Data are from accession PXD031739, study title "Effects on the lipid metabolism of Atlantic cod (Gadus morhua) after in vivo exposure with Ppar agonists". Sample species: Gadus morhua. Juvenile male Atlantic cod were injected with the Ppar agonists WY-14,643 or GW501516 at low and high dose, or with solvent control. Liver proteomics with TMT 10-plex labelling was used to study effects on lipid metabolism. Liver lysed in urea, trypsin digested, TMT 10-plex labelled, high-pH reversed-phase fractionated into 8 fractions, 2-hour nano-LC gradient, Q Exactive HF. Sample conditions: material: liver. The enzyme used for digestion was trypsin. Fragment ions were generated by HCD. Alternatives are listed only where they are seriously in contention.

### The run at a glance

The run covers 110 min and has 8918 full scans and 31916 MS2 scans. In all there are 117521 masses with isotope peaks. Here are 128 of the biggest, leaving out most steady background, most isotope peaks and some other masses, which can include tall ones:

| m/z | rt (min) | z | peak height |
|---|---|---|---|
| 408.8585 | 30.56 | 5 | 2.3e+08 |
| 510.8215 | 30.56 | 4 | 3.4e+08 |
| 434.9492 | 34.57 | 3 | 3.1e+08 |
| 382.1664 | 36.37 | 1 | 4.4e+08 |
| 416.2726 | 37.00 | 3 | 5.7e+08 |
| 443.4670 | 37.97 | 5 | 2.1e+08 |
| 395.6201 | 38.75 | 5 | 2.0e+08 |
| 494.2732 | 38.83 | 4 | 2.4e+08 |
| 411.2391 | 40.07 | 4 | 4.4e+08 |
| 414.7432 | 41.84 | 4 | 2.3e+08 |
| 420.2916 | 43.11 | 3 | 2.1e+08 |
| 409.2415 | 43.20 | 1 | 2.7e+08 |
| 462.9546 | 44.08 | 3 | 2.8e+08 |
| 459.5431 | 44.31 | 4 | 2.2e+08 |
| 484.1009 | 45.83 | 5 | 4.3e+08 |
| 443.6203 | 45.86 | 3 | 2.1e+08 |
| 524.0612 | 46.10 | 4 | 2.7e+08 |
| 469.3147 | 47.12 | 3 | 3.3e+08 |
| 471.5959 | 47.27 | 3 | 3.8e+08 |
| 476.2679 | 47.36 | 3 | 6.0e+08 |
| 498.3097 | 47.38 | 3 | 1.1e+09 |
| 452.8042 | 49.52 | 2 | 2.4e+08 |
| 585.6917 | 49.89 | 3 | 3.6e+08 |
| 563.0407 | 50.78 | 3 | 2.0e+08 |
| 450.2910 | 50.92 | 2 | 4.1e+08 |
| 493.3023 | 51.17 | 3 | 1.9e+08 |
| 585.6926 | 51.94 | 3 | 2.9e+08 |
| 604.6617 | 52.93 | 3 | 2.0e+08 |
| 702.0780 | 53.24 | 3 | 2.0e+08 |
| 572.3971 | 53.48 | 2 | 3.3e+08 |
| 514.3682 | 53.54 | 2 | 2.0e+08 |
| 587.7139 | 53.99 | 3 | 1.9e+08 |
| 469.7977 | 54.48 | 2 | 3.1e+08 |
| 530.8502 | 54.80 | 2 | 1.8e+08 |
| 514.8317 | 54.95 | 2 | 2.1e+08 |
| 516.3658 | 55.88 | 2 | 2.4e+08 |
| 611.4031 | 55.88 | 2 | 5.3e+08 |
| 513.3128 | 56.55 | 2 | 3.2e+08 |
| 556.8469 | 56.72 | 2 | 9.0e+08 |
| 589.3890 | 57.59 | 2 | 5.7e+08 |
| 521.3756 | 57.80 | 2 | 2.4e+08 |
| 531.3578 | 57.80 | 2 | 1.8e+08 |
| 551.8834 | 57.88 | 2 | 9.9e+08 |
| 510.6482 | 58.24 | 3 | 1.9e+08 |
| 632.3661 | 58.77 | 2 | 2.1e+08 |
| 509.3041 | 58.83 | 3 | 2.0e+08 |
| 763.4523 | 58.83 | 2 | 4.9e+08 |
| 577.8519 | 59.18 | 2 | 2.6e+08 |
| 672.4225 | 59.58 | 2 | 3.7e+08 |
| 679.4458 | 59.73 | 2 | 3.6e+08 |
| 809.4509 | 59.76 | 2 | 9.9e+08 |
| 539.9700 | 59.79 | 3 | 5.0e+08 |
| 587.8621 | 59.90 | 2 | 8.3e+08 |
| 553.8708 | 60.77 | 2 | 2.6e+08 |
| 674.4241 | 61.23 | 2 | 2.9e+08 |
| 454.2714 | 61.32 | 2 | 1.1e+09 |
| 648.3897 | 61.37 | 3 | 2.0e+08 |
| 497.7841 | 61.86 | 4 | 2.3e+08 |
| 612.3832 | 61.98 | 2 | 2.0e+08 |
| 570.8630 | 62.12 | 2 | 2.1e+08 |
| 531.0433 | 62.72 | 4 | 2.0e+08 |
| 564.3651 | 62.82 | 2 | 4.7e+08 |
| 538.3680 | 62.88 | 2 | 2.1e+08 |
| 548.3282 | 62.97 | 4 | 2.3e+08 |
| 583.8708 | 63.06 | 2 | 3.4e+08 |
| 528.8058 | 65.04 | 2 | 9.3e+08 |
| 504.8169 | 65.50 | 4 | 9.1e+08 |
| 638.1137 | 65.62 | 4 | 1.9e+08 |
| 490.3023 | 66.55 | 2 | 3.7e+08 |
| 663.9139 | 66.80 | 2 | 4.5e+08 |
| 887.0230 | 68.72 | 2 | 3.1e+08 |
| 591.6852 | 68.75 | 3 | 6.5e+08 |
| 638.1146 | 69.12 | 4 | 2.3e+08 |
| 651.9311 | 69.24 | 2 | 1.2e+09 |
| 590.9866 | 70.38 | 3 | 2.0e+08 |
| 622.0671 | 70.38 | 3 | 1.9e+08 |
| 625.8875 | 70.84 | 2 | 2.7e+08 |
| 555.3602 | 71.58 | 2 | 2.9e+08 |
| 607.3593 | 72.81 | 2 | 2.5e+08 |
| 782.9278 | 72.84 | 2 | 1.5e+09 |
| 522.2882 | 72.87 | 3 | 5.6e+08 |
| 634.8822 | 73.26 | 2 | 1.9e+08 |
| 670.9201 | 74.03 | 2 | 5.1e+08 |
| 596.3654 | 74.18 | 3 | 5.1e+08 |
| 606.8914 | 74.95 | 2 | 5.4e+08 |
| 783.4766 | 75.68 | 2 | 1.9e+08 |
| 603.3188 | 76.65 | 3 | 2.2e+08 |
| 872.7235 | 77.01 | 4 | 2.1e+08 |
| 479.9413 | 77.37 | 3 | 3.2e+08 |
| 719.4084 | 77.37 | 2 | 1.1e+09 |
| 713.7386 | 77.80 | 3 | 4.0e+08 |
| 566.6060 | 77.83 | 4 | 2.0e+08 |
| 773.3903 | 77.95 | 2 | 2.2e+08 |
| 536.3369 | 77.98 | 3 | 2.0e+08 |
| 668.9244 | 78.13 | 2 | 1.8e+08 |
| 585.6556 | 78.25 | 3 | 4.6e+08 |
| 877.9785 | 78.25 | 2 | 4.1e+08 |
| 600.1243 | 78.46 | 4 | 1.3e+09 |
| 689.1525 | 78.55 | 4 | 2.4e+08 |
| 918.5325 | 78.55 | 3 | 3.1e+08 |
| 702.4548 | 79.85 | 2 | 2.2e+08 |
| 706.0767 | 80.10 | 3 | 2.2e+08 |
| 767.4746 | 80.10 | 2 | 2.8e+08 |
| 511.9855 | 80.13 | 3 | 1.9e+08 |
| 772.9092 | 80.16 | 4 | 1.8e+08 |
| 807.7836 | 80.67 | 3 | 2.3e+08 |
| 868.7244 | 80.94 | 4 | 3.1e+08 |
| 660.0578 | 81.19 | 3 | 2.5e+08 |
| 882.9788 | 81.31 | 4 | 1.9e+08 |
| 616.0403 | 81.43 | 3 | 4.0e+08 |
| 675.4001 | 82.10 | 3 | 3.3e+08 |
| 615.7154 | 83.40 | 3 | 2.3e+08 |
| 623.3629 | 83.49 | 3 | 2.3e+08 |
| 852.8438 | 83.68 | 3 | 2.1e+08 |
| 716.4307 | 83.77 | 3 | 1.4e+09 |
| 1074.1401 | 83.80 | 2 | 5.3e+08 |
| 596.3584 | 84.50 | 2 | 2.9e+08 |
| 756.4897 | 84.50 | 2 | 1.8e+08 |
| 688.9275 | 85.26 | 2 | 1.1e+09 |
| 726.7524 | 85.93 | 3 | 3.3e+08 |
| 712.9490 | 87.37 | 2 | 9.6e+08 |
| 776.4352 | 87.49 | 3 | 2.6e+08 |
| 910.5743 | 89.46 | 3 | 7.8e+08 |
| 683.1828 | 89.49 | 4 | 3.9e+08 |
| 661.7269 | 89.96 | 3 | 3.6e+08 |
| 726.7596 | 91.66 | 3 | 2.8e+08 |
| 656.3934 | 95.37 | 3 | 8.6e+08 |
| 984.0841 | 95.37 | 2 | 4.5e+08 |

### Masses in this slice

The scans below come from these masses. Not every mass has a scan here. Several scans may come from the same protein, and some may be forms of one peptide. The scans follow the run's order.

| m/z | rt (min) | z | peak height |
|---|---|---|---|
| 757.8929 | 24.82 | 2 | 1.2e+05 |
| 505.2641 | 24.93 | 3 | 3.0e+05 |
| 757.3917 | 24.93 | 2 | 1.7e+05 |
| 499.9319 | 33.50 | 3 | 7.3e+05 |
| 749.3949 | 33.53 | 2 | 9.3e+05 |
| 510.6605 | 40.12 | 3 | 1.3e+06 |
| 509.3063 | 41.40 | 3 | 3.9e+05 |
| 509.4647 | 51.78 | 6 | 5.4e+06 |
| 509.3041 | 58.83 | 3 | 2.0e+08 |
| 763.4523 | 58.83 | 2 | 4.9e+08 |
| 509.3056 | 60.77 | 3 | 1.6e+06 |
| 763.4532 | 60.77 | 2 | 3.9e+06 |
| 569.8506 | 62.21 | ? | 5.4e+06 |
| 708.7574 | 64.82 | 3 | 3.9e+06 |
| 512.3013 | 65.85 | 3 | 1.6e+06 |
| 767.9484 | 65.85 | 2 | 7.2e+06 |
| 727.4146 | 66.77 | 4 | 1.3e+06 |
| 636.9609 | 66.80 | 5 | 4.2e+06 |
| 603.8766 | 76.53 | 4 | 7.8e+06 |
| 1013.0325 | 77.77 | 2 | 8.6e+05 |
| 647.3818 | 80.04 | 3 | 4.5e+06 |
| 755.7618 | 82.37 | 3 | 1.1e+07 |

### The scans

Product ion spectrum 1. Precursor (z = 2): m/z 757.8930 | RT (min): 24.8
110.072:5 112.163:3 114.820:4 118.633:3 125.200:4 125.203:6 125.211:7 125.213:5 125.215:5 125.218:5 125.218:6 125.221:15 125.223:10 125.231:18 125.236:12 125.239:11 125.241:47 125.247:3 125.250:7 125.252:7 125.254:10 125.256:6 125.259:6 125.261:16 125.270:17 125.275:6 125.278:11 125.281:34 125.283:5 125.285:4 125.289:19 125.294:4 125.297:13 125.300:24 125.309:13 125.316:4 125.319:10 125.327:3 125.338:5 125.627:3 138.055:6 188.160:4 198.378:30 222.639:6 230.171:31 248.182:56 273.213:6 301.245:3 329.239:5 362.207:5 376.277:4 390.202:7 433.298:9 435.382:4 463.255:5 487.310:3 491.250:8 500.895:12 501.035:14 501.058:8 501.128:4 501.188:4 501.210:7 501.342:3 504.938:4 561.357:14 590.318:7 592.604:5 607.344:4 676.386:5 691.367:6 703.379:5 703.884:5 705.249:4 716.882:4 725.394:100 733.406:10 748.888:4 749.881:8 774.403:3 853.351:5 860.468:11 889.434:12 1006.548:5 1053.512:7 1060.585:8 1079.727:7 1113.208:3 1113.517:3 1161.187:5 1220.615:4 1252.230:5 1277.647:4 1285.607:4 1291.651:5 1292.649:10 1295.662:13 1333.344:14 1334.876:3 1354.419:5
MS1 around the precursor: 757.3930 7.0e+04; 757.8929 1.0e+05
Annotation: y(1) at 376.277, y(2) at 433.298, y(3) at 561.357, y(4) at 676.386, b(1) at 390.202, b(2) at 491.250, b(3) at 590.318, b(4) at 691.367, y(6)-CH4SO at 860.468, y(8)-CH4SO at 1060.585, b(5)-CH4SO at 774.403, b(6)-CH4SO at 889.434, a(1) at 362.207, a(2) at 463.255, precursor-CH4SO++ at 725.394, cleaved tag at 230.171
Putative peptide: [+229.1629]-C[+57.0215]TVTM[+15.9949]DQGK[+229.1629] via the M+1 peak 90%
Protein: Fatty acid-binding protein, liver-type (fabp10a, A0A8C4ZU03)

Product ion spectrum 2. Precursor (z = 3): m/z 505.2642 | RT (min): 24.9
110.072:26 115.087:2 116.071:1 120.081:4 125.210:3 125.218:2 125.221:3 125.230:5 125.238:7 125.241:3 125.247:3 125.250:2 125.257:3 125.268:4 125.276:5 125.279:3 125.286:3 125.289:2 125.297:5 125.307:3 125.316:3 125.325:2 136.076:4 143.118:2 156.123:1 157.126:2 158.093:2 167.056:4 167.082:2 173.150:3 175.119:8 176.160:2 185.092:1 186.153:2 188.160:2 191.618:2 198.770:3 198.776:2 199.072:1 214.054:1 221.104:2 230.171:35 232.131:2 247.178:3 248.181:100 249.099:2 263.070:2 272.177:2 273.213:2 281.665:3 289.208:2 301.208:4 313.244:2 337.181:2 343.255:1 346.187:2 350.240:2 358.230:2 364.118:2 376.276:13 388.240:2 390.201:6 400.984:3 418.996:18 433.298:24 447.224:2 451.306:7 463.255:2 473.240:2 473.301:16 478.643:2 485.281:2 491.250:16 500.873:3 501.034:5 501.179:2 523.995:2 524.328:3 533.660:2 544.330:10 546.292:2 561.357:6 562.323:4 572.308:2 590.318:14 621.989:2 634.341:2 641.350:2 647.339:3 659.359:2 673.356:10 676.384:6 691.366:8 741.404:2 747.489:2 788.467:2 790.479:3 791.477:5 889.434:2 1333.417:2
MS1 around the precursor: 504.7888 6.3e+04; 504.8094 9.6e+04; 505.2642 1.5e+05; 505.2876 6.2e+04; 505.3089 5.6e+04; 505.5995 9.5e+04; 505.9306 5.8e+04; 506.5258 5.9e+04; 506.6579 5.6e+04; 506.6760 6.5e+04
Annotation: y(1) at 376.276, y(2) at 433.298, y(3) at 561.357, y(4) at 676.384, b(1) at 390.201, b(2) at 491.250, b(3) at 590.318, b(4) at 691.366, y(3)-NH3 at 544.330, y(4)-NH3 at 659.359, b(2)-H2O at 473.240, b(3)-H2O at 572.308, b(4)-H2O at 673.356, b(6)-CH4SO at 889.434, a(2) at 463.255, a(3) at 562.323, TM[+15.9949]D internal at 364.118, cleaved tag at 230.171
Putative peptide: [+229.1629]-C[+57.0215]TVTM[+15.9949]DQGK[+229.1629] 99%
Protein: Fatty acid-binding protein, liver-type (fabp10a, A0A8C4ZU03)

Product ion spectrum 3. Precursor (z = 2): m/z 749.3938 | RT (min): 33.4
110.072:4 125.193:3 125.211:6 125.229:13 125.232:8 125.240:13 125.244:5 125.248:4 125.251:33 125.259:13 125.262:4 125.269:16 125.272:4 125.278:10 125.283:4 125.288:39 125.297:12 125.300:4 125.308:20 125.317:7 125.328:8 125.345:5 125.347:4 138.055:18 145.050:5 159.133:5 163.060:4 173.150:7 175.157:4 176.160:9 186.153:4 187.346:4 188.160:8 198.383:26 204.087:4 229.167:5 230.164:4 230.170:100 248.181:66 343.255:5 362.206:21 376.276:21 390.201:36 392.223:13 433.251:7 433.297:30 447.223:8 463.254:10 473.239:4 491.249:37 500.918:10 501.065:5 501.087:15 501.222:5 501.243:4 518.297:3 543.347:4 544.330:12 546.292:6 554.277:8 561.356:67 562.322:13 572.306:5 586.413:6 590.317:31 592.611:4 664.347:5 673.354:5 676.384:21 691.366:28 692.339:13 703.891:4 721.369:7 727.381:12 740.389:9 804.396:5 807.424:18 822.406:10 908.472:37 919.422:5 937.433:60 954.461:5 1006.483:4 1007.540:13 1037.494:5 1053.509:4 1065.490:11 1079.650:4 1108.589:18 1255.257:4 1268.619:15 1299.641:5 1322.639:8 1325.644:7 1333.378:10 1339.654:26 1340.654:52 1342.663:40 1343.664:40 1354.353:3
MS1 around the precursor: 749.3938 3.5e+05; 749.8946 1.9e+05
Against scan 2, the neutral mass is about 16.00 Da lighter. Shared peaks include that scan's b(1), b(2), b(3), b(4), y(1), y(2), y(3) and y(4).
Annotation: y(1) at 376.276, y(2) at 433.297, y(3) at 561.356, y(4) at 676.384, y(5) at 807.424, y(6) at 908.472, y(7) at 1007.540, y(8) at 1108.589, b(1) at 390.201, b(2) at 491.249, b(3) at 590.317, b(4) at 691.366, b(5) at 822.406, b(6) at 937.433, b(7) at 1065.490, y(3)-H2O at 543.347, y(3)-NH3 at 544.330, b(2)-H2O at 473.239, b(3)-H2O at 572.306, b(4)-H2O at 673.354, b(5)-H2O at 804.396, b(6)-H2O at 919.422, a(1) at 362.206, a(2) at 463.254, a(3) at 562.322, a(7) at 1037.494, precursor-H2O++ at 740.389, cleaved tag at 230.170
Putative peptide: [+229.1629]-C[+57.0215]TVTMDQGK[+229.1629] 99%
Protein: Fatty acid-binding protein, liver-type (fabp10a, A0A8C4ZU03)

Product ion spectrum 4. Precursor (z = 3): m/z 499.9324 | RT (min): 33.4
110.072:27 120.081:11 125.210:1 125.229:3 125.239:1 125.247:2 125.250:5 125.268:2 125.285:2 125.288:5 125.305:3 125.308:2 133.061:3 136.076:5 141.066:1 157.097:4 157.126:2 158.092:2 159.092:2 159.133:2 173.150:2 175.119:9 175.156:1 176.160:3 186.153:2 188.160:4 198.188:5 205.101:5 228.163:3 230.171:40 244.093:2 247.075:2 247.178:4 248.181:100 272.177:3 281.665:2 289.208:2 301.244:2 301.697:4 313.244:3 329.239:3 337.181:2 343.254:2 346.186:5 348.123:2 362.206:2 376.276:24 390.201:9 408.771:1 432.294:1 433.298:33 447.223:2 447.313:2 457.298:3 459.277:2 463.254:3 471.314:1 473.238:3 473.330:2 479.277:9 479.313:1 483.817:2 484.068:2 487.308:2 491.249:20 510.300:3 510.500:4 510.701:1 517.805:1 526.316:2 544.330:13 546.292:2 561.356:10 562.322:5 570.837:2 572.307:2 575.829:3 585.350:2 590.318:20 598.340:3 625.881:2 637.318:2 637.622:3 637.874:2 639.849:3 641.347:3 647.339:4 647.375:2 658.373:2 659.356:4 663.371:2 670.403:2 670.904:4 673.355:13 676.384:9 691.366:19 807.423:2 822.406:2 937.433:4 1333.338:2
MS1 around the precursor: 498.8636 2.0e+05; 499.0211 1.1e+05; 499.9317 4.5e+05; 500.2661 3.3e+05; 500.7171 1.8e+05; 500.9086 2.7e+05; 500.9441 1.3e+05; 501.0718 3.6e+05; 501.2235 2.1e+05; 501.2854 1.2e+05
The same neutral mass as scan 3, in a different charge state and at about the same time. Shared peaks include scan 3's b(4), b(5), b(6), y(1), y(2), y(3), y(4) and y(5).
Annotation: y(1) at 376.276, y(2) at 433.298, y(3) at 561.356, y(4) at 676.384, y(5) at 807.423, b(1) at 390.201, b(2) at 491.249, b(3) at 590.318, b(4) at 691.366, b(5) at 822.406, b(6) at 937.433, y(3)-NH3 at 544.330, y(4)-H2O at 658.373, y(4)-NH3 at 659.356, b(2)-H2O at 473.238, b(3)-H2O at 572.307, b(4)-H2O at 673.355, a(1) at 362.206, a(2) at 463.254, a(3) at 562.322, a(4) at 663.371, TMD internal at 348.123, cleaved tag at 230.171
Putative peptide: [+229.1629]-C[+57.0215]TVTMDQGK[+229.1629] 99%
Protein: Fatty acid-binding protein, liver-type (fabp10a, A0A8C4ZU03)

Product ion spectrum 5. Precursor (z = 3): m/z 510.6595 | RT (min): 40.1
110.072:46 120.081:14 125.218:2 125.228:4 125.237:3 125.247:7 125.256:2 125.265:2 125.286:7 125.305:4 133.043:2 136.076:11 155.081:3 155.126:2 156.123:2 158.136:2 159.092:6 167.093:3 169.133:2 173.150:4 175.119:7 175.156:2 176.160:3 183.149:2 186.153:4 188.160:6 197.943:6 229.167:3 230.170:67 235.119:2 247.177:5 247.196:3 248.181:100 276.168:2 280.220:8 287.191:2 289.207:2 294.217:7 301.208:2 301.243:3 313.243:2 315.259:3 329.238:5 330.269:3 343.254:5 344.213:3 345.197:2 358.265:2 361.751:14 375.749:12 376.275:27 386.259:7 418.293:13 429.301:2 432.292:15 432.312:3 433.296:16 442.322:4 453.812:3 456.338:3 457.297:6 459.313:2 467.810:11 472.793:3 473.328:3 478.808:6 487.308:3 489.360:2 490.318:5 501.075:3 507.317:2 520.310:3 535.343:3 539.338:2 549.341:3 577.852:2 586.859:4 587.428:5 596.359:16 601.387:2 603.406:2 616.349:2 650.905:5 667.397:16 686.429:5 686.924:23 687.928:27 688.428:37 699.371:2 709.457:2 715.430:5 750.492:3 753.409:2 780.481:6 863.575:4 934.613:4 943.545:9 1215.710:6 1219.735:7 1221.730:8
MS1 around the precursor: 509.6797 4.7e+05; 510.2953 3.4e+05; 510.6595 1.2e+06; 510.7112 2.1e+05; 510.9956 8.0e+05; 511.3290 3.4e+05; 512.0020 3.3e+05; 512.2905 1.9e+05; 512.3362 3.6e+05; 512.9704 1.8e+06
Annotation: y(1) at 376.275, y(2) at 433.296, y(3) at 596.359, y(4) at 667.397, y(5) at 780.481, y(6) at 943.545, b(1) at 587.428, b(1)++ at 294.217, b(2) at 750.492, b(2)++ at 375.749, b(3) at 863.575, b(3)++ at 432.292, b(4) at 934.613, b(4)++ at 467.810, b(5)++ at 549.341, b(6)++ at 577.852, y(1)-H2O at 358.265, Imm-Y at 136.076, cleaved tag at 230.170
Putative peptide: [+229.1629]-K[+229.1629]YLAYGK[+229.1629] 99%
Protein: MHC class I antigen (T2DK22)

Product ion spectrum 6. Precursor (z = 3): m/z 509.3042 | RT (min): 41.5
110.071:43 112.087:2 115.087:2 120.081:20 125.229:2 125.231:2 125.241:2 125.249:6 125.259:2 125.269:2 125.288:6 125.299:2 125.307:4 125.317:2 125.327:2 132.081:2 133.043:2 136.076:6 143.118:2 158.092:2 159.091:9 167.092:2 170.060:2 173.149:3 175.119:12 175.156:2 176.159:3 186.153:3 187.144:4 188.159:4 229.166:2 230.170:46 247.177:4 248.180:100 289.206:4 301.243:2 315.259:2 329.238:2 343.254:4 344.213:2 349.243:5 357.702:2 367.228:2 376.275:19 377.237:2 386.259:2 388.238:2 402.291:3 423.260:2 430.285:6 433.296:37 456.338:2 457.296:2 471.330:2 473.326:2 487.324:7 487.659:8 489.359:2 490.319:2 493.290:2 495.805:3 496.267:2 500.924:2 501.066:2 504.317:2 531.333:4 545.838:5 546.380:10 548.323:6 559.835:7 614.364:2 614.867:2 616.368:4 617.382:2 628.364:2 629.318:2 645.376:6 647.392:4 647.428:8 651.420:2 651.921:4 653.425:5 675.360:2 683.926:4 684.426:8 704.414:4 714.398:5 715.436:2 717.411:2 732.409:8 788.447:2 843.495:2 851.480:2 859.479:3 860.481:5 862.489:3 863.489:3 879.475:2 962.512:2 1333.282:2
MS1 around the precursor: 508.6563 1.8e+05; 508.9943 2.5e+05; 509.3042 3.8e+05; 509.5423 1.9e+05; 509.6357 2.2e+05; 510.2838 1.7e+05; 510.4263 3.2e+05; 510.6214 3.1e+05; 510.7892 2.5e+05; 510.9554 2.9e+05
Annotation: y(1) at 376.275, y(2) at 433.296, y(3) at 546.380, y(4) at 647.428, b(2) at 430.285, b(3) at 531.333, b(4) at 645.376, b(5) at 732.409, b(6) at 879.475, b(5)-H2O at 714.398, b(7)-H2O at 962.512, a(1) at 289.206, a(2) at 402.291, a(4) at 617.382, a(5) at 704.414, a(6) at 851.480, Imm-F at 120.081, cleaved tag at 230.170
Putative peptide: [+229.1629]-SITNSFTIGK[+229.1629] 98%
Protein: Fatty acid-binding protein, liver-type (fabp10a, A0A8C4ZU03)

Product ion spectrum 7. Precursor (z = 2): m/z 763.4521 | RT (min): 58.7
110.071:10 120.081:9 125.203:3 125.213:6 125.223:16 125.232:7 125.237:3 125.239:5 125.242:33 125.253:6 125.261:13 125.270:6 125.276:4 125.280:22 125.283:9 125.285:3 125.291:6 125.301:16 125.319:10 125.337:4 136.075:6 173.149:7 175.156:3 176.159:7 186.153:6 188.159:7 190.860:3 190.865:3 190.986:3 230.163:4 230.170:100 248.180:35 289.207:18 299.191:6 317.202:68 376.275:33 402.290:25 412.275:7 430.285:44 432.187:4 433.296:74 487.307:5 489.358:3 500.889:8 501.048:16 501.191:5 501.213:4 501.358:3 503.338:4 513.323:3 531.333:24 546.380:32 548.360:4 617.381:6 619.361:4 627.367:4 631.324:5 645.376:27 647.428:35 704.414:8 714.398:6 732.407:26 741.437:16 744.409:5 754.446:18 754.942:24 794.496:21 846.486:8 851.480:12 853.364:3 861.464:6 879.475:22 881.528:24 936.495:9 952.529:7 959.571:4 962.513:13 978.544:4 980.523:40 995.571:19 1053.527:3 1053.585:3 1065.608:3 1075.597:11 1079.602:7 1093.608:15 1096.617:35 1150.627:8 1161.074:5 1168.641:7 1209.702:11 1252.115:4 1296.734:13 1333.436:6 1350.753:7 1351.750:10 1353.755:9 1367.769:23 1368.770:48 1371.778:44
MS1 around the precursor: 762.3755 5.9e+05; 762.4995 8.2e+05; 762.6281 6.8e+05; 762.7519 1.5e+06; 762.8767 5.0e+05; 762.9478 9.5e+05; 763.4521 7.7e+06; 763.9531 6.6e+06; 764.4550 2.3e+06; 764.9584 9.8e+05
The same neutral mass as scan 6, at another charge, but 17 min later. Recurring here: that scan's b(3), b(4), b(5), b(6), y(1), y(2), y(3) and y(4).
Annotation: y(1) at 376.275, y(2) at 433.296, y(3) at 546.380, y(4) at 647.428, y(5) at 794.496, y(6) at 881.528, y(7) at 995.571, y(8) at 1096.617, y(9) at 1209.702, b(1) at 317.202, b(2) at 430.285, b(3) at 531.333, b(4) at 645.376, b(5) at 732.407, b(6) at 879.475, b(7) at 980.523, b(8) at 1093.608, b(9) at 1150.627, y(7)-NH3 at 978.544, b(2)-H2O at 412.275, b(3)-H2O at 513.323, b(4)-H2O at 627.367, b(5)-H2O at 714.398, b(6)-H2O at 861.464, b(7)-H2O at 962.513, b(8)-H2O at 1075.597, a(1) at 289.207, a(2) at 402.290, a(3) at 503.338, a(4) at 617.381, a(5) at 704.414, a(6) at 851.480, a(7) at 952.529, a(8) at 1065.608, precursor-H2O++ at 754.446, precursor-NH3++ at 754.942, Imm-F at 120.081, cleaved tag at 230.170
Putative peptide: [+229.1629]-SITNSFTIGK[+229.1629] 99%
Protein: Fatty acid-binding protein, liver-type (fabp10a, A0A8C4ZU03)

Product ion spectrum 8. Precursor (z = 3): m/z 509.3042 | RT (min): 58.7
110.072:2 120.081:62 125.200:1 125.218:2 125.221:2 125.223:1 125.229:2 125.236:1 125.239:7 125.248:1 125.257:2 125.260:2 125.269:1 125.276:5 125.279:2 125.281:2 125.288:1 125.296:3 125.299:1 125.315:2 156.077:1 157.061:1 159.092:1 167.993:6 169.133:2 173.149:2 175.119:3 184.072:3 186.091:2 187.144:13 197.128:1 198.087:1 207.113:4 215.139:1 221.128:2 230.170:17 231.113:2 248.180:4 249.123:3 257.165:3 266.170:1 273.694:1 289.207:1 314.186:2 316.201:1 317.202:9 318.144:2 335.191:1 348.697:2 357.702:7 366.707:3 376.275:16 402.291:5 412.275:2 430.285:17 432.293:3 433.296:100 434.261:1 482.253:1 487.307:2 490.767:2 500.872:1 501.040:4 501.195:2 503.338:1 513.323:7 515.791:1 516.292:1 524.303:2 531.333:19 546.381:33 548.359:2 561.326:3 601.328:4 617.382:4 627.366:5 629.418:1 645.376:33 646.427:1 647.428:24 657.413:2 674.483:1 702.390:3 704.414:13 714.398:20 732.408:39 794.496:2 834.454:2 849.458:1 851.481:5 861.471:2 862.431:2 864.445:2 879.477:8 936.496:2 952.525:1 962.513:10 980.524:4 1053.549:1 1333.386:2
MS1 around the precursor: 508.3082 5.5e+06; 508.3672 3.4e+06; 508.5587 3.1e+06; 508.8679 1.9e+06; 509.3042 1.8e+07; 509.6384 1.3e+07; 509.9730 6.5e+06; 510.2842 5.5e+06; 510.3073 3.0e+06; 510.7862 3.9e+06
The same precursor as scan 6, but 17 min later. Recurring here: that scan's b(3), b(4), b(5), b(6), y(1), y(2), y(3) and y(4).
Annotation: y(1) at 376.275, y(2) at 433.296, y(3) at 546.381, y(3)++ at 273.694, y(4) at 647.428, y(5) at 794.496, b(1) at 317.202, b(2) at 430.285, b(3) at 531.333, b(4) at 645.376, b(5) at 732.408, b(6) at 879.477, b(7) at 980.524, y(4)-H2O at 629.418, b(2)-H2O at 412.275, b(3)-H2O at 513.323, b(4)-H2O at 627.366, b(5)-H2O at 714.398, b(6)-H2O at 861.471, b(7)-H2O at 962.513, a(1) at 289.207, a(2) at 402.291, a(3) at 503.338, a(4) at 617.382, a(5) at 704.414, a(6) at 851.481, a(7) at 952.525, IT-CO internal at 187.144, IT-H2O internal at 197.128, IT internal at 215.139, FT-CO internal at 221.128, FT-H2O internal at 231.113, FT internal at 249.123, Imm-F at 120.081, cleaved tag at 230.170
Putative peptide: [+229.1629]-SITNSFTIGK[+229.1629] 99%
Protein: Fatty acid-binding protein, liver-type (fabp10a, A0A8C4ZU03)

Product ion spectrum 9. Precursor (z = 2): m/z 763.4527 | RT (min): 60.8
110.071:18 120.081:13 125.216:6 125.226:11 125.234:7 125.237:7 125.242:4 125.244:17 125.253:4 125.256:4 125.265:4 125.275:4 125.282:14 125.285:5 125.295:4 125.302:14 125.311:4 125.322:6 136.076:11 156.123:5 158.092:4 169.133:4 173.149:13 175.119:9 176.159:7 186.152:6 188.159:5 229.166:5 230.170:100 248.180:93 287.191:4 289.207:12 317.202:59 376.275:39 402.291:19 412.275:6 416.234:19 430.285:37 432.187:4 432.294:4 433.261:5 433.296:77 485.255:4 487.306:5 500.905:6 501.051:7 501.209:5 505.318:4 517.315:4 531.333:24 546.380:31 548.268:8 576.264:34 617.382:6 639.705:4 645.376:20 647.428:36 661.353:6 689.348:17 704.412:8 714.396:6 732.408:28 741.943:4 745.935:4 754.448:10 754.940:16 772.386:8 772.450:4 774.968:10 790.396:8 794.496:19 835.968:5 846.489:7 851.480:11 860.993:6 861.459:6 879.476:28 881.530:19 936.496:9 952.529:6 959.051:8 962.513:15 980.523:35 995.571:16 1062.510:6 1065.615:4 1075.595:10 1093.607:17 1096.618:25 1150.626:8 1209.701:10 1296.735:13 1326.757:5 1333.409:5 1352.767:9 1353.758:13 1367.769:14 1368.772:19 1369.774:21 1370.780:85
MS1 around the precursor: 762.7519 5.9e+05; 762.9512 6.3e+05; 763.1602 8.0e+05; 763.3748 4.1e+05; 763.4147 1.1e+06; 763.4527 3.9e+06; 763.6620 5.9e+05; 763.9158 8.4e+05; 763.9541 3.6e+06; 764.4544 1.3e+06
Same neutral mass as scan 6, in a different charge state, but 19 min later. Recurring here: that scan's b(3), b(4), b(5), b(6), y(1), y(2), y(3) and y(4).
Annotation: y(1) at 376.275, y(2) at 433.296, y(3) at 546.380, y(4) at 647.428, y(5) at 794.496, y(6) at 881.530, y(7) at 995.571, y(8) at 1096.618, y(9) at 1209.701, b(1) at 317.202, b(2) at 430.285, b(3) at 531.333, b(4) at 645.376, b(5) at 732.408, b(6) at 879.476, b(7) at 980.523, b(8) at 1093.607, b(9) at 1150.626, b(2)-H2O at 412.275, b(5)-H2O at 714.396, b(6)-H2O at 861.459, b(7)-H2O at 962.513, b(8)-H2O at 1075.595, a(1) at 289.207, a(2) at 402.291, a(4) at 617.382, a(5) at 704.412, a(6) at 851.480, a(7) at 952.529, a(8) at 1065.615, precursor-H2O++ at 754.448, precursor-NH3++ at 754.940, Imm-F at 120.081, cleaved tag at 230.170
Putative peptide: [+229.1629]-SITNSFTIGK[+229.1629] 99%
Protein: Fatty acid-binding protein, liver-type (fabp10a, A0A8C4ZU03)

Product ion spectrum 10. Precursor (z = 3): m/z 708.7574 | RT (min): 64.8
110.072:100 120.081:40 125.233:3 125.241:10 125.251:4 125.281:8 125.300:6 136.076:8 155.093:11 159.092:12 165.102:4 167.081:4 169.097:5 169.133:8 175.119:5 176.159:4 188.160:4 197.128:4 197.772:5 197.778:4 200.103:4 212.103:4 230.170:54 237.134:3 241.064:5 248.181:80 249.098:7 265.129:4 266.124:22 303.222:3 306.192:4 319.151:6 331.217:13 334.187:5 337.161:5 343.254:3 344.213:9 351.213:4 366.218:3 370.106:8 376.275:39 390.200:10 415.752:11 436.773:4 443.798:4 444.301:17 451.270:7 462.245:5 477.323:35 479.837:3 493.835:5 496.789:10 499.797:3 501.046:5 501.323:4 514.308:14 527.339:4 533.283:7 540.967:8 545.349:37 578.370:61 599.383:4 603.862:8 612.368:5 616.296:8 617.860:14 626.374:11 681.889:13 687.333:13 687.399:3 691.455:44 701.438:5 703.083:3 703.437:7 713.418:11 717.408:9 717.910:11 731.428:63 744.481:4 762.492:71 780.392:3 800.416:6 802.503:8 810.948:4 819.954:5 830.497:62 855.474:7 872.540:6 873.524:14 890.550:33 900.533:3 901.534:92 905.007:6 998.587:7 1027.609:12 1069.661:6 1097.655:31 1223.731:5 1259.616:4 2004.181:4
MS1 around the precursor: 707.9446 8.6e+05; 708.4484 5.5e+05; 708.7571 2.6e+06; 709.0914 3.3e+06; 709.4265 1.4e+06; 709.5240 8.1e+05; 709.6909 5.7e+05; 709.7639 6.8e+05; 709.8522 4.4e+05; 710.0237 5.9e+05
Annotation: y(1) at 376.275, y(2) at 477.323, y(3) at 578.370, y(4) at 691.455, y(5) at 762.492, y(6) at 890.550, y(7) at 1027.609, y(7)++ at 514.308, y(9) at 1223.731, y(9)++ at 612.368, b(1) at 331.217, b(2) at 444.301, b(3) at 545.349, b(4) at 731.428, b(5) at 830.497, b(6) at 901.534, b(7) at 998.587, b(8) at 1097.655, b(9)++ at 617.860, b(10)++ at 681.889, b(11)++ at 717.408, y(5)-H2O at 744.481, y(6)-H2O at 872.540, y(6)-NH3 at 873.524, y(6)-H2O++ at 436.773, b(3)-H2O at 527.339, b(4)-H2O at 713.418, a(1) at 303.222, a(4) at 703.437, a(5) at 802.503, a(8) at 1069.661, precursor-NH3+++ at 703.083, AP internal at 169.097, PV-CO internal at 169.133, PV internal at 197.128, QA internal at 200.103, VH internal at 237.134, HQ internal at 266.124, PVH internal at 334.187, HQA internal at 337.161, PVHQ internal at 462.245, PVHQA internal at 533.283, Imm-H at 110.072, Imm-W at 159.092, cleaved tag at 230.170, b(11)++ iso1 at 717.910
Putative peptide: [+229.1629]-TLTWVAPVHQALTTK[+229.1629] 99%
Protein: MHC class I antigen (T2DK22)

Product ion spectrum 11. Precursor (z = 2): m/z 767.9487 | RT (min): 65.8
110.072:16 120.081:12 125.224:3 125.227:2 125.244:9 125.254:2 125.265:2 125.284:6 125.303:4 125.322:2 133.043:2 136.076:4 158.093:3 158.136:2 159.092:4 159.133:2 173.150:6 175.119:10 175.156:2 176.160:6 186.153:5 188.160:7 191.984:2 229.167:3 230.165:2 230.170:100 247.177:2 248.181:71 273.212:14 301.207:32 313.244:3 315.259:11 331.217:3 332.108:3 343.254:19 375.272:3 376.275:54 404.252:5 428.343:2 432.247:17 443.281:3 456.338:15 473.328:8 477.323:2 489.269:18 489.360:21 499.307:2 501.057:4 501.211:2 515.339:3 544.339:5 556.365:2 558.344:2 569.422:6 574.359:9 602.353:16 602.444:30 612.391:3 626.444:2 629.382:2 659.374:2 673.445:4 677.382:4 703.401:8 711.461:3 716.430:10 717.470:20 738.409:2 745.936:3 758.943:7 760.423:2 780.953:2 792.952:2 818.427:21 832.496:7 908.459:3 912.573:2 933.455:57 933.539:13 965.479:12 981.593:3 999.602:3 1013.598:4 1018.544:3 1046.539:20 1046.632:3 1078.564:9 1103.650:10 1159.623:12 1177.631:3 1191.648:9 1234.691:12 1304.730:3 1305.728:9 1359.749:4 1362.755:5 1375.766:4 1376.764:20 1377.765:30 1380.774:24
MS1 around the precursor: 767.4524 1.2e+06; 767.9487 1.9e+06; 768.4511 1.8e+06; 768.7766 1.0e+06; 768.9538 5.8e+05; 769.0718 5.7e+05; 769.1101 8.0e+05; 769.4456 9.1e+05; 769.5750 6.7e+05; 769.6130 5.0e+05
Annotation: y(1) at 376.275, y(2) at 489.360, y(3) at 602.444, y(4) at 717.470, y(5) at 832.496, y(6) at 933.539, y(7) at 1046.632, y(8) at 1103.650, y(9) at 1234.691, b(1) at 301.207, b(2) at 432.247, b(3) at 489.269, b(4) at 602.353, b(5) at 703.401, b(6) at 818.427, b(7) at 933.455, b(8) at 1046.539, b(9) at 1159.623, a(1) at 273.212, a(2) at 404.252, a(4) at 574.359, a(8) at 1018.544, precursor-H2O++ at 758.943, TDD internal at 332.108, cleaved tag at 230.170
Putative peptide: [+229.1629]-AMGLTDDIIK[+229.1629] 99%
Protein: Fatty acid-binding protein, liver-type (fabp10a, A0A8C4ZU03)

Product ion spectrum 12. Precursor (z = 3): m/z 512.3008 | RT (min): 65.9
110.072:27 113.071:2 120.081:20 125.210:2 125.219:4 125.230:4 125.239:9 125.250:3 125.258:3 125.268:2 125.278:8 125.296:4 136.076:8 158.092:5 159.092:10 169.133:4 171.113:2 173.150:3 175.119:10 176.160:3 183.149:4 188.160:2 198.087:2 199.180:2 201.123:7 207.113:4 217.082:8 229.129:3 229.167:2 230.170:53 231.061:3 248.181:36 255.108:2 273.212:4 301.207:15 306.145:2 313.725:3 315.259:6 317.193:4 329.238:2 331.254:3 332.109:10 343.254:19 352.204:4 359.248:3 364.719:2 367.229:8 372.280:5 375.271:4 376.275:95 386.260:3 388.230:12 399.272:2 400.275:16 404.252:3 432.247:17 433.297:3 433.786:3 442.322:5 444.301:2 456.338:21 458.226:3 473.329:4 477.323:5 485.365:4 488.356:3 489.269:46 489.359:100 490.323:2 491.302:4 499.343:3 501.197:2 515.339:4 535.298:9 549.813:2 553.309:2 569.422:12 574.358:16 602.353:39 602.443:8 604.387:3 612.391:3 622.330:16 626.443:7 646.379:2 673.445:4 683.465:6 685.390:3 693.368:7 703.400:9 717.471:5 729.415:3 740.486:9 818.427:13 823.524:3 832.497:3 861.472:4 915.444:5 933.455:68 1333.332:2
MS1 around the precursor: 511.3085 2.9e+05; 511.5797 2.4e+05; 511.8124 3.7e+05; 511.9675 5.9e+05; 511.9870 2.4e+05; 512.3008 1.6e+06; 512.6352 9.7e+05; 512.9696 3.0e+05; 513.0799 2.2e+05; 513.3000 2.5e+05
The same neutral mass as scan 11, in a different charge state and at about the same time. Recurring here: scan 11's b(5), b(6), b(7), y(1), y(2), y(3), y(4) and y(5).
Annotation: y(1) at 376.275, y(2) at 489.359, y(3) at 602.443, y(4) at 717.471, y(5) at 832.497, b(1) at 301.207, b(2) at 432.247, b(3) at 489.269, b(4) at 602.353, b(5) at 703.400, b(6) at 818.427, b(7) at 933.455, y(1)-NH3 at 359.248, b(5)-H2O at 685.390, b(7)-H2O at 915.444, a(1) at 273.212, a(2) at 404.252, a(4) at 574.358, GL internal at 171.113, TD internal at 217.082, DD internal at 231.061, TDD internal at 332.109, cleaved tag at 230.170
Putative peptide: [+229.1629]-AMGLTDDIIK[+229.1629] 99%
Protein: Fatty acid-binding protein, liver-type (fabp10a, A0A8C4ZU03)

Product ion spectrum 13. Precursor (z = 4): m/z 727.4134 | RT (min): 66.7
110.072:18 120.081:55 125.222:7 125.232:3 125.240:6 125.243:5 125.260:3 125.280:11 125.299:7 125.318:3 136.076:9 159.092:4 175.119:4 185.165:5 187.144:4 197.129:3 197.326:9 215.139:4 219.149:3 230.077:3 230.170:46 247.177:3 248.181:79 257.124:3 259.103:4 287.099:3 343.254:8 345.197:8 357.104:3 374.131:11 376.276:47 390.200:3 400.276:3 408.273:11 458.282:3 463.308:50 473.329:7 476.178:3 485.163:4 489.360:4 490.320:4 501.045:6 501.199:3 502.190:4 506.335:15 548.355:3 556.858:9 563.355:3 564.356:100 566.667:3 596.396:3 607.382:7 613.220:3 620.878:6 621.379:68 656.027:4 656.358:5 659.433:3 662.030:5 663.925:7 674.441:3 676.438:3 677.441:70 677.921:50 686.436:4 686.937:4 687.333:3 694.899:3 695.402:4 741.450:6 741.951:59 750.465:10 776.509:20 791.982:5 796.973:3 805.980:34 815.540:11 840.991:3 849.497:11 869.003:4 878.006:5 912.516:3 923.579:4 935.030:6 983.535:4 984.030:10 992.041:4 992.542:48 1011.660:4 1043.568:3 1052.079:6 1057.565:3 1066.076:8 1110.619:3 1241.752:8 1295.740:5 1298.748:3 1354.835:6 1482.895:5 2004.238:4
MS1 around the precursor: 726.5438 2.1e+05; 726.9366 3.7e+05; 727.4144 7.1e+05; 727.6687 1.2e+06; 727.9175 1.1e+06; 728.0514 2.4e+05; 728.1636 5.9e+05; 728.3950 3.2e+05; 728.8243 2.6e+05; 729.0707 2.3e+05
Annotation: y(1) at 376.276, y(2) at 463.308, y(3) at 564.356, y(4) at 677.441, y(5) at 776.509, y(6) at 923.579, b(1) at 345.197, b(2) at 458.282, b(3) at 815.540, b(3)++ at 408.273, b(5) at 1011.660, b(5)++ at 506.335, b(6)++ at 556.858, b(7) at 1241.752, b(7)++ at 621.379, b(8) at 1354.835, b(8)++ at 677.921, b(9) at 1482.895, b(9)++ at 741.951, b(10)++ at 805.980, b(11)++ at 849.497, b(12)++ at 878.006, b(13)++ at 935.030, b(14)++ at 992.542, b(15)++ at 1066.076, y(4)-H2O at 659.433, b(10)-H2O++ at 796.973, b(12)-H2O++ at 869.003, b(14)-H2O++ at 983.535, b(14)-NH3++ at 984.030, b(15)-NH3++ at 1057.565, IT-CO internal at 187.144, PV internal at 197.129, IT internal at 215.139, ND internal at 230.077, QQ internal at 257.124, SGN internal at 259.103, GND internal at 287.099, SGND internal at 374.131, Imm-F at 120.081, cleaved tag at 230.170
Putative peptide: [+229.1629]-DIK[+229.1629]PVTEIQQSGNDFVITSK[+229.1629] 99%
Protein: Fatty acid-binding protein, liver-type (fabp10a, A0A8C4ZU03)

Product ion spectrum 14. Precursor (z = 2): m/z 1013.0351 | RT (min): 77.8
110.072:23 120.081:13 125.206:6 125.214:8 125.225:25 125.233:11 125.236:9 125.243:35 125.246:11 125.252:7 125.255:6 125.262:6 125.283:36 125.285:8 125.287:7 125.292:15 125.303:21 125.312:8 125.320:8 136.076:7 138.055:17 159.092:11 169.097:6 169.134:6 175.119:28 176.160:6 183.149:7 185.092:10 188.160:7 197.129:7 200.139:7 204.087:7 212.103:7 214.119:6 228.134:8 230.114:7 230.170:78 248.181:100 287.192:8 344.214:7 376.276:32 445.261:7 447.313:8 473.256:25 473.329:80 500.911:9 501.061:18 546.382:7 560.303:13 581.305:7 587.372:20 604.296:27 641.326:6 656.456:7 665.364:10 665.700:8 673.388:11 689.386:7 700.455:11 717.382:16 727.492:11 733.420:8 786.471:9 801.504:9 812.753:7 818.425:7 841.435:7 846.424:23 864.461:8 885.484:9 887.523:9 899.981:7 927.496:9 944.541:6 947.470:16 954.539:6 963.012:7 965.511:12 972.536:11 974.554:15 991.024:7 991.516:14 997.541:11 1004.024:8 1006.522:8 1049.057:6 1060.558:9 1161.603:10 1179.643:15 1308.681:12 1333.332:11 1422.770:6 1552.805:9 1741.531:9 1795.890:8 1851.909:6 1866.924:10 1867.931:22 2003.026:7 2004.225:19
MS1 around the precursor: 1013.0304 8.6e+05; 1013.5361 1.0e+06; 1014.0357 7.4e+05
Annotation: y(1) at 175.119, y(7) at 733.420, y(8) at 864.461, y(9) at 965.511, y(11) at 1179.643, y(12) at 1308.681, y(14) at 1552.805, y(15)++ at 841.435, b(1) at 287.192, b(2) at 344.214, b(3) at 473.256, b(4) at 604.296, b(5) at 717.382, b(6) at 846.424, b(7) at 947.470, b(8) at 1060.558, b(9) at 1161.603, a(3) at 445.261, a(5) at 689.386, a(6) at 818.425, precursor-H2O++ at 1004.024, cleaved tag at 230.170
Putative peptide: [+229.1629]-GGEMIETLTMGSTTLVR 99%
Protein: Fatty acid-binding protein, liver-type (fabp10a, A0A8C4ZU03)

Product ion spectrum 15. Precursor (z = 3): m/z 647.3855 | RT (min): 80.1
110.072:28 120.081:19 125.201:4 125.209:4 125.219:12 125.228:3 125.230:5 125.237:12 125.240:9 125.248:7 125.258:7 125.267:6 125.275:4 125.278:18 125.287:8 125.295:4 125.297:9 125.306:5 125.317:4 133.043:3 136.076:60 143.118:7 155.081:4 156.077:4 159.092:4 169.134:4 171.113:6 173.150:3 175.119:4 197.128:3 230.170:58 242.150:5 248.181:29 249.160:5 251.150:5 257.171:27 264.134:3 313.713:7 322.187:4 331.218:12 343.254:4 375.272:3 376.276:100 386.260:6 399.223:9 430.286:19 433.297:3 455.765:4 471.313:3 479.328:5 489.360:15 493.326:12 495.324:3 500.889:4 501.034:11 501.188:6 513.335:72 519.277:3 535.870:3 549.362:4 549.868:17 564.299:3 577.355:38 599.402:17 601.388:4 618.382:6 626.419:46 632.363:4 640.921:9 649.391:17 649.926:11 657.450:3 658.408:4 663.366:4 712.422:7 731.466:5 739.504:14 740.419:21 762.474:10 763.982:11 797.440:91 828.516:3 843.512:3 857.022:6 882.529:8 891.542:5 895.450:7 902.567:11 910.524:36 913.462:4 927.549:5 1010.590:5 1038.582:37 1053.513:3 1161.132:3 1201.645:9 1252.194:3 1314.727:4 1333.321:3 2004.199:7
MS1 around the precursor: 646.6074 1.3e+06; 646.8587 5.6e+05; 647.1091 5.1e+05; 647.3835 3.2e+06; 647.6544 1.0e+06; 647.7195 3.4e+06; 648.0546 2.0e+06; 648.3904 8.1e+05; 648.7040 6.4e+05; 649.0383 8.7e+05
Annotation: y(1) at 376.276, y(2) at 513.335, y(2)++ at 257.171, y(3) at 626.419, y(3)++ at 313.713, y(4) at 739.504, y(5) at 902.567, b(1) at 331.218, b(2) at 430.286, b(3) at 577.355, b(4) at 740.419, b(5) at 797.440, b(6) at 910.524, b(7) at 1038.582, b(8) at 1201.645, b(9) at 1314.727, y(2)-H2O at 495.324, a(3) at 549.362, a(4) at 712.422, a(6) at 882.529, a(7) at 1010.590, GL-CO internal at 143.118, GL internal at 171.113, LQ internal at 242.150, LH internal at 251.150, Imm-H at 110.072, Imm-F at 120.081, Imm-Y at 136.076, cleaved tag at 230.170
Putative peptide: [+229.1629]-TVFYGLQYILHK[+229.1629] 99%
Protein: Nicotinamide phosphoribosyltransferase (NAMPT, A0A8C5A4M1)

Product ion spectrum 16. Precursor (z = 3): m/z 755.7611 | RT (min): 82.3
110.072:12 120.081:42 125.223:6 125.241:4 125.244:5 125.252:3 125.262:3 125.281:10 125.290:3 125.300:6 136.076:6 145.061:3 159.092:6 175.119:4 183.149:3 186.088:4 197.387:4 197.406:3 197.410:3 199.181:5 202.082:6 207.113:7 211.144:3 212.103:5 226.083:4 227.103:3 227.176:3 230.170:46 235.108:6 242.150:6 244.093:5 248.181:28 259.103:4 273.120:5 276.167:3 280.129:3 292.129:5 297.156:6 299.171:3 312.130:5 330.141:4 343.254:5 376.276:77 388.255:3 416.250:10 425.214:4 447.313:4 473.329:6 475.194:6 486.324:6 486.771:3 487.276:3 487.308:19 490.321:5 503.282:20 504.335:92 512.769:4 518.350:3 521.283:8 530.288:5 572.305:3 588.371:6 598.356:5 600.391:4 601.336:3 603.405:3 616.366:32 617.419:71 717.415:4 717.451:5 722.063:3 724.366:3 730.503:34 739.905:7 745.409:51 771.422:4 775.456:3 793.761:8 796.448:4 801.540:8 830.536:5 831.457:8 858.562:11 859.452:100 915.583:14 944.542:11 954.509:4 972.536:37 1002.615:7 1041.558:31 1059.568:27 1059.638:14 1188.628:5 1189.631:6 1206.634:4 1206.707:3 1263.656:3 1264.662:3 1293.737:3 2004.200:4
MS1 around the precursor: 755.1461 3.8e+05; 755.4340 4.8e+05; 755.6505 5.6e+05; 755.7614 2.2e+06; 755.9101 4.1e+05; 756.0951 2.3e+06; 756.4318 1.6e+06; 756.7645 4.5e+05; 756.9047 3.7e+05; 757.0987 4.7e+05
Annotation: y(1) at 376.276, y(2) at 504.335, y(3) at 617.419, y(4) at 730.503, y(5) at 801.540, y(6) at 858.562, y(7) at 915.583, y(8) at 1002.615, y(9) at 1059.638, y(10) at 1206.707, y(11) at 1293.737, b(1) at 416.250, b(2) at 503.282, b(3) at 616.366, b(4) at 745.409, b(5) at 859.452, b(6) at 972.536, b(7) at 1059.568, b(8) at 1206.634, b(9) at 1263.656, y(2)-H2O at 486.324, y(2)-NH3 at 487.308, y(3)-NH3 at 600.391, b(3)-H2O at 598.356, b(7)-H2O at 1041.558, b(8)-H2O at 1188.628, a(1) at 388.255, a(3) at 588.371, a(4) at 717.415, a(5) at 831.457, a(6) at 944.542, GS internal at 145.061, GGA internal at 186.088, LL-CO internal at 199.181, GSG internal at 202.082, SF-CO internal at 207.113, EN-H2O internal at 226.083, LL internal at 227.176, SF internal at 235.108, LQ internal at 242.150, EN internal at 244.093, GSGG internal at 259.103, SGGA internal at 273.120, SFG internal at 292.129, GGAL internal at 299.171, Imm-F at 120.081, Imm-W at 159.092, cleaved tag at 230.170, b(8)-H2O iso1 at 1189.631, b(9) iso1 at 1264.662
Putative peptide: [+229.1629]-WSIENISFGSGGALLQK[+229.1629] 99%
Protein: Nicotinamide phosphoribosyltransferase (NAMPT, A0A8C5A4M1)

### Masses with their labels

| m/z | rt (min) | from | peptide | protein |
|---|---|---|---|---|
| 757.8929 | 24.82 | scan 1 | [+229.1629]-C[+57.0215]TVTM[+15.9949]DQGK[+229.1629] via the M+1 peak | fabp10a |
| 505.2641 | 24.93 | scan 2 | [+229.1629]-C[+57.0215]TVTM[+15.9949]DQGK[+229.1629] | fabp10a |
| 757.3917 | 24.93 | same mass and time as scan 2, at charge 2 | [+229.1629]-C[+57.0215]TVTM[+15.9949]DQGK[+229.1629] | fabp10a |
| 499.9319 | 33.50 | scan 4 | [+229.1629]-C[+57.0215]TVTMDQGK[+229.1629] | fabp10a |
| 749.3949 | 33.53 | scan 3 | [+229.1629]-C[+57.0215]TVTMDQGK[+229.1629] | fabp10a |
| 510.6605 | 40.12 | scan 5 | [+229.1629]-K[+229.1629]YLAYGK[+229.1629] | MHC class I antigen (T2DK22) |
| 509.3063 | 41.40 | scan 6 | [+229.1629]-SITNSFTIGK[+229.1629] | fabp10a |
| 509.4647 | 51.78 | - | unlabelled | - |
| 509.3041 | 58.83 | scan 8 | [+229.1629]-SITNSFTIGK[+229.1629] | fabp10a |
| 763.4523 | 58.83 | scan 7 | [+229.1629]-SITNSFTIGK[+229.1629] | fabp10a |
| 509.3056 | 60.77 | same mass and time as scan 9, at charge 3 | [+229.1629]-SITNSFTIGK[+229.1629] | fabp10a |
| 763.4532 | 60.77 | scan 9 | [+229.1629]-SITNSFTIGK[+229.1629] | fabp10a |
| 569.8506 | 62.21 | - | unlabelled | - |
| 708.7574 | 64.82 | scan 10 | [+229.1629]-TLTWVAPVHQALTTK[+229.1629] | MHC class I antigen (T2DK22) |
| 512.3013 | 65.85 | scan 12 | [+229.1629]-AMGLTDDIIK[+229.1629] | fabp10a |
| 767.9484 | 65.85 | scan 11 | [+229.1629]-AMGLTDDIIK[+229.1629] | fabp10a |
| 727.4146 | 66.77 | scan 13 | [+229.1629]-DIK[+229.1629]PVTEIQQSGNDFVITSK[+229.1629] | fabp10a |
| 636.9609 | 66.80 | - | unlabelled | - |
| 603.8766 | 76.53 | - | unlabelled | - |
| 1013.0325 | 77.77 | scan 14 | [+229.1629]-GGEMIETLTMGSTTLVR | fabp10a |
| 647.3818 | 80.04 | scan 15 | [+229.1629]-TVFYGLQYILHK[+229.1629] | NAMPT |
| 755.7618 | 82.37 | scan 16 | [+229.1629]-WSIENISFGSGGALLQK[+229.1629] | NAMPT |

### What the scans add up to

- Scans 1, 2, 3, 4, 6, 7, 8, 9, 11, 12, 13 and 14: 5 peptides of Fatty acid-binding protein, liver-type (fabp10a, A0A8C4ZU03). These scans cover residues 21-30, 34-53, 58-67, 81-89 and 105-121 of its 126 residues.
- Scans 5 and 10: 2 peptides of MHC class I antigen (T2DK22). These scans cover residues 130-144 and 171-177 of its 348 residues.
- Scans 15 and 16: 2 peptides of Nicotinamide phosphoribosyltransferase (NAMPT, A0A8C5A4M1). These scans cover residues 71-82 and 387-403 of its 528 residues.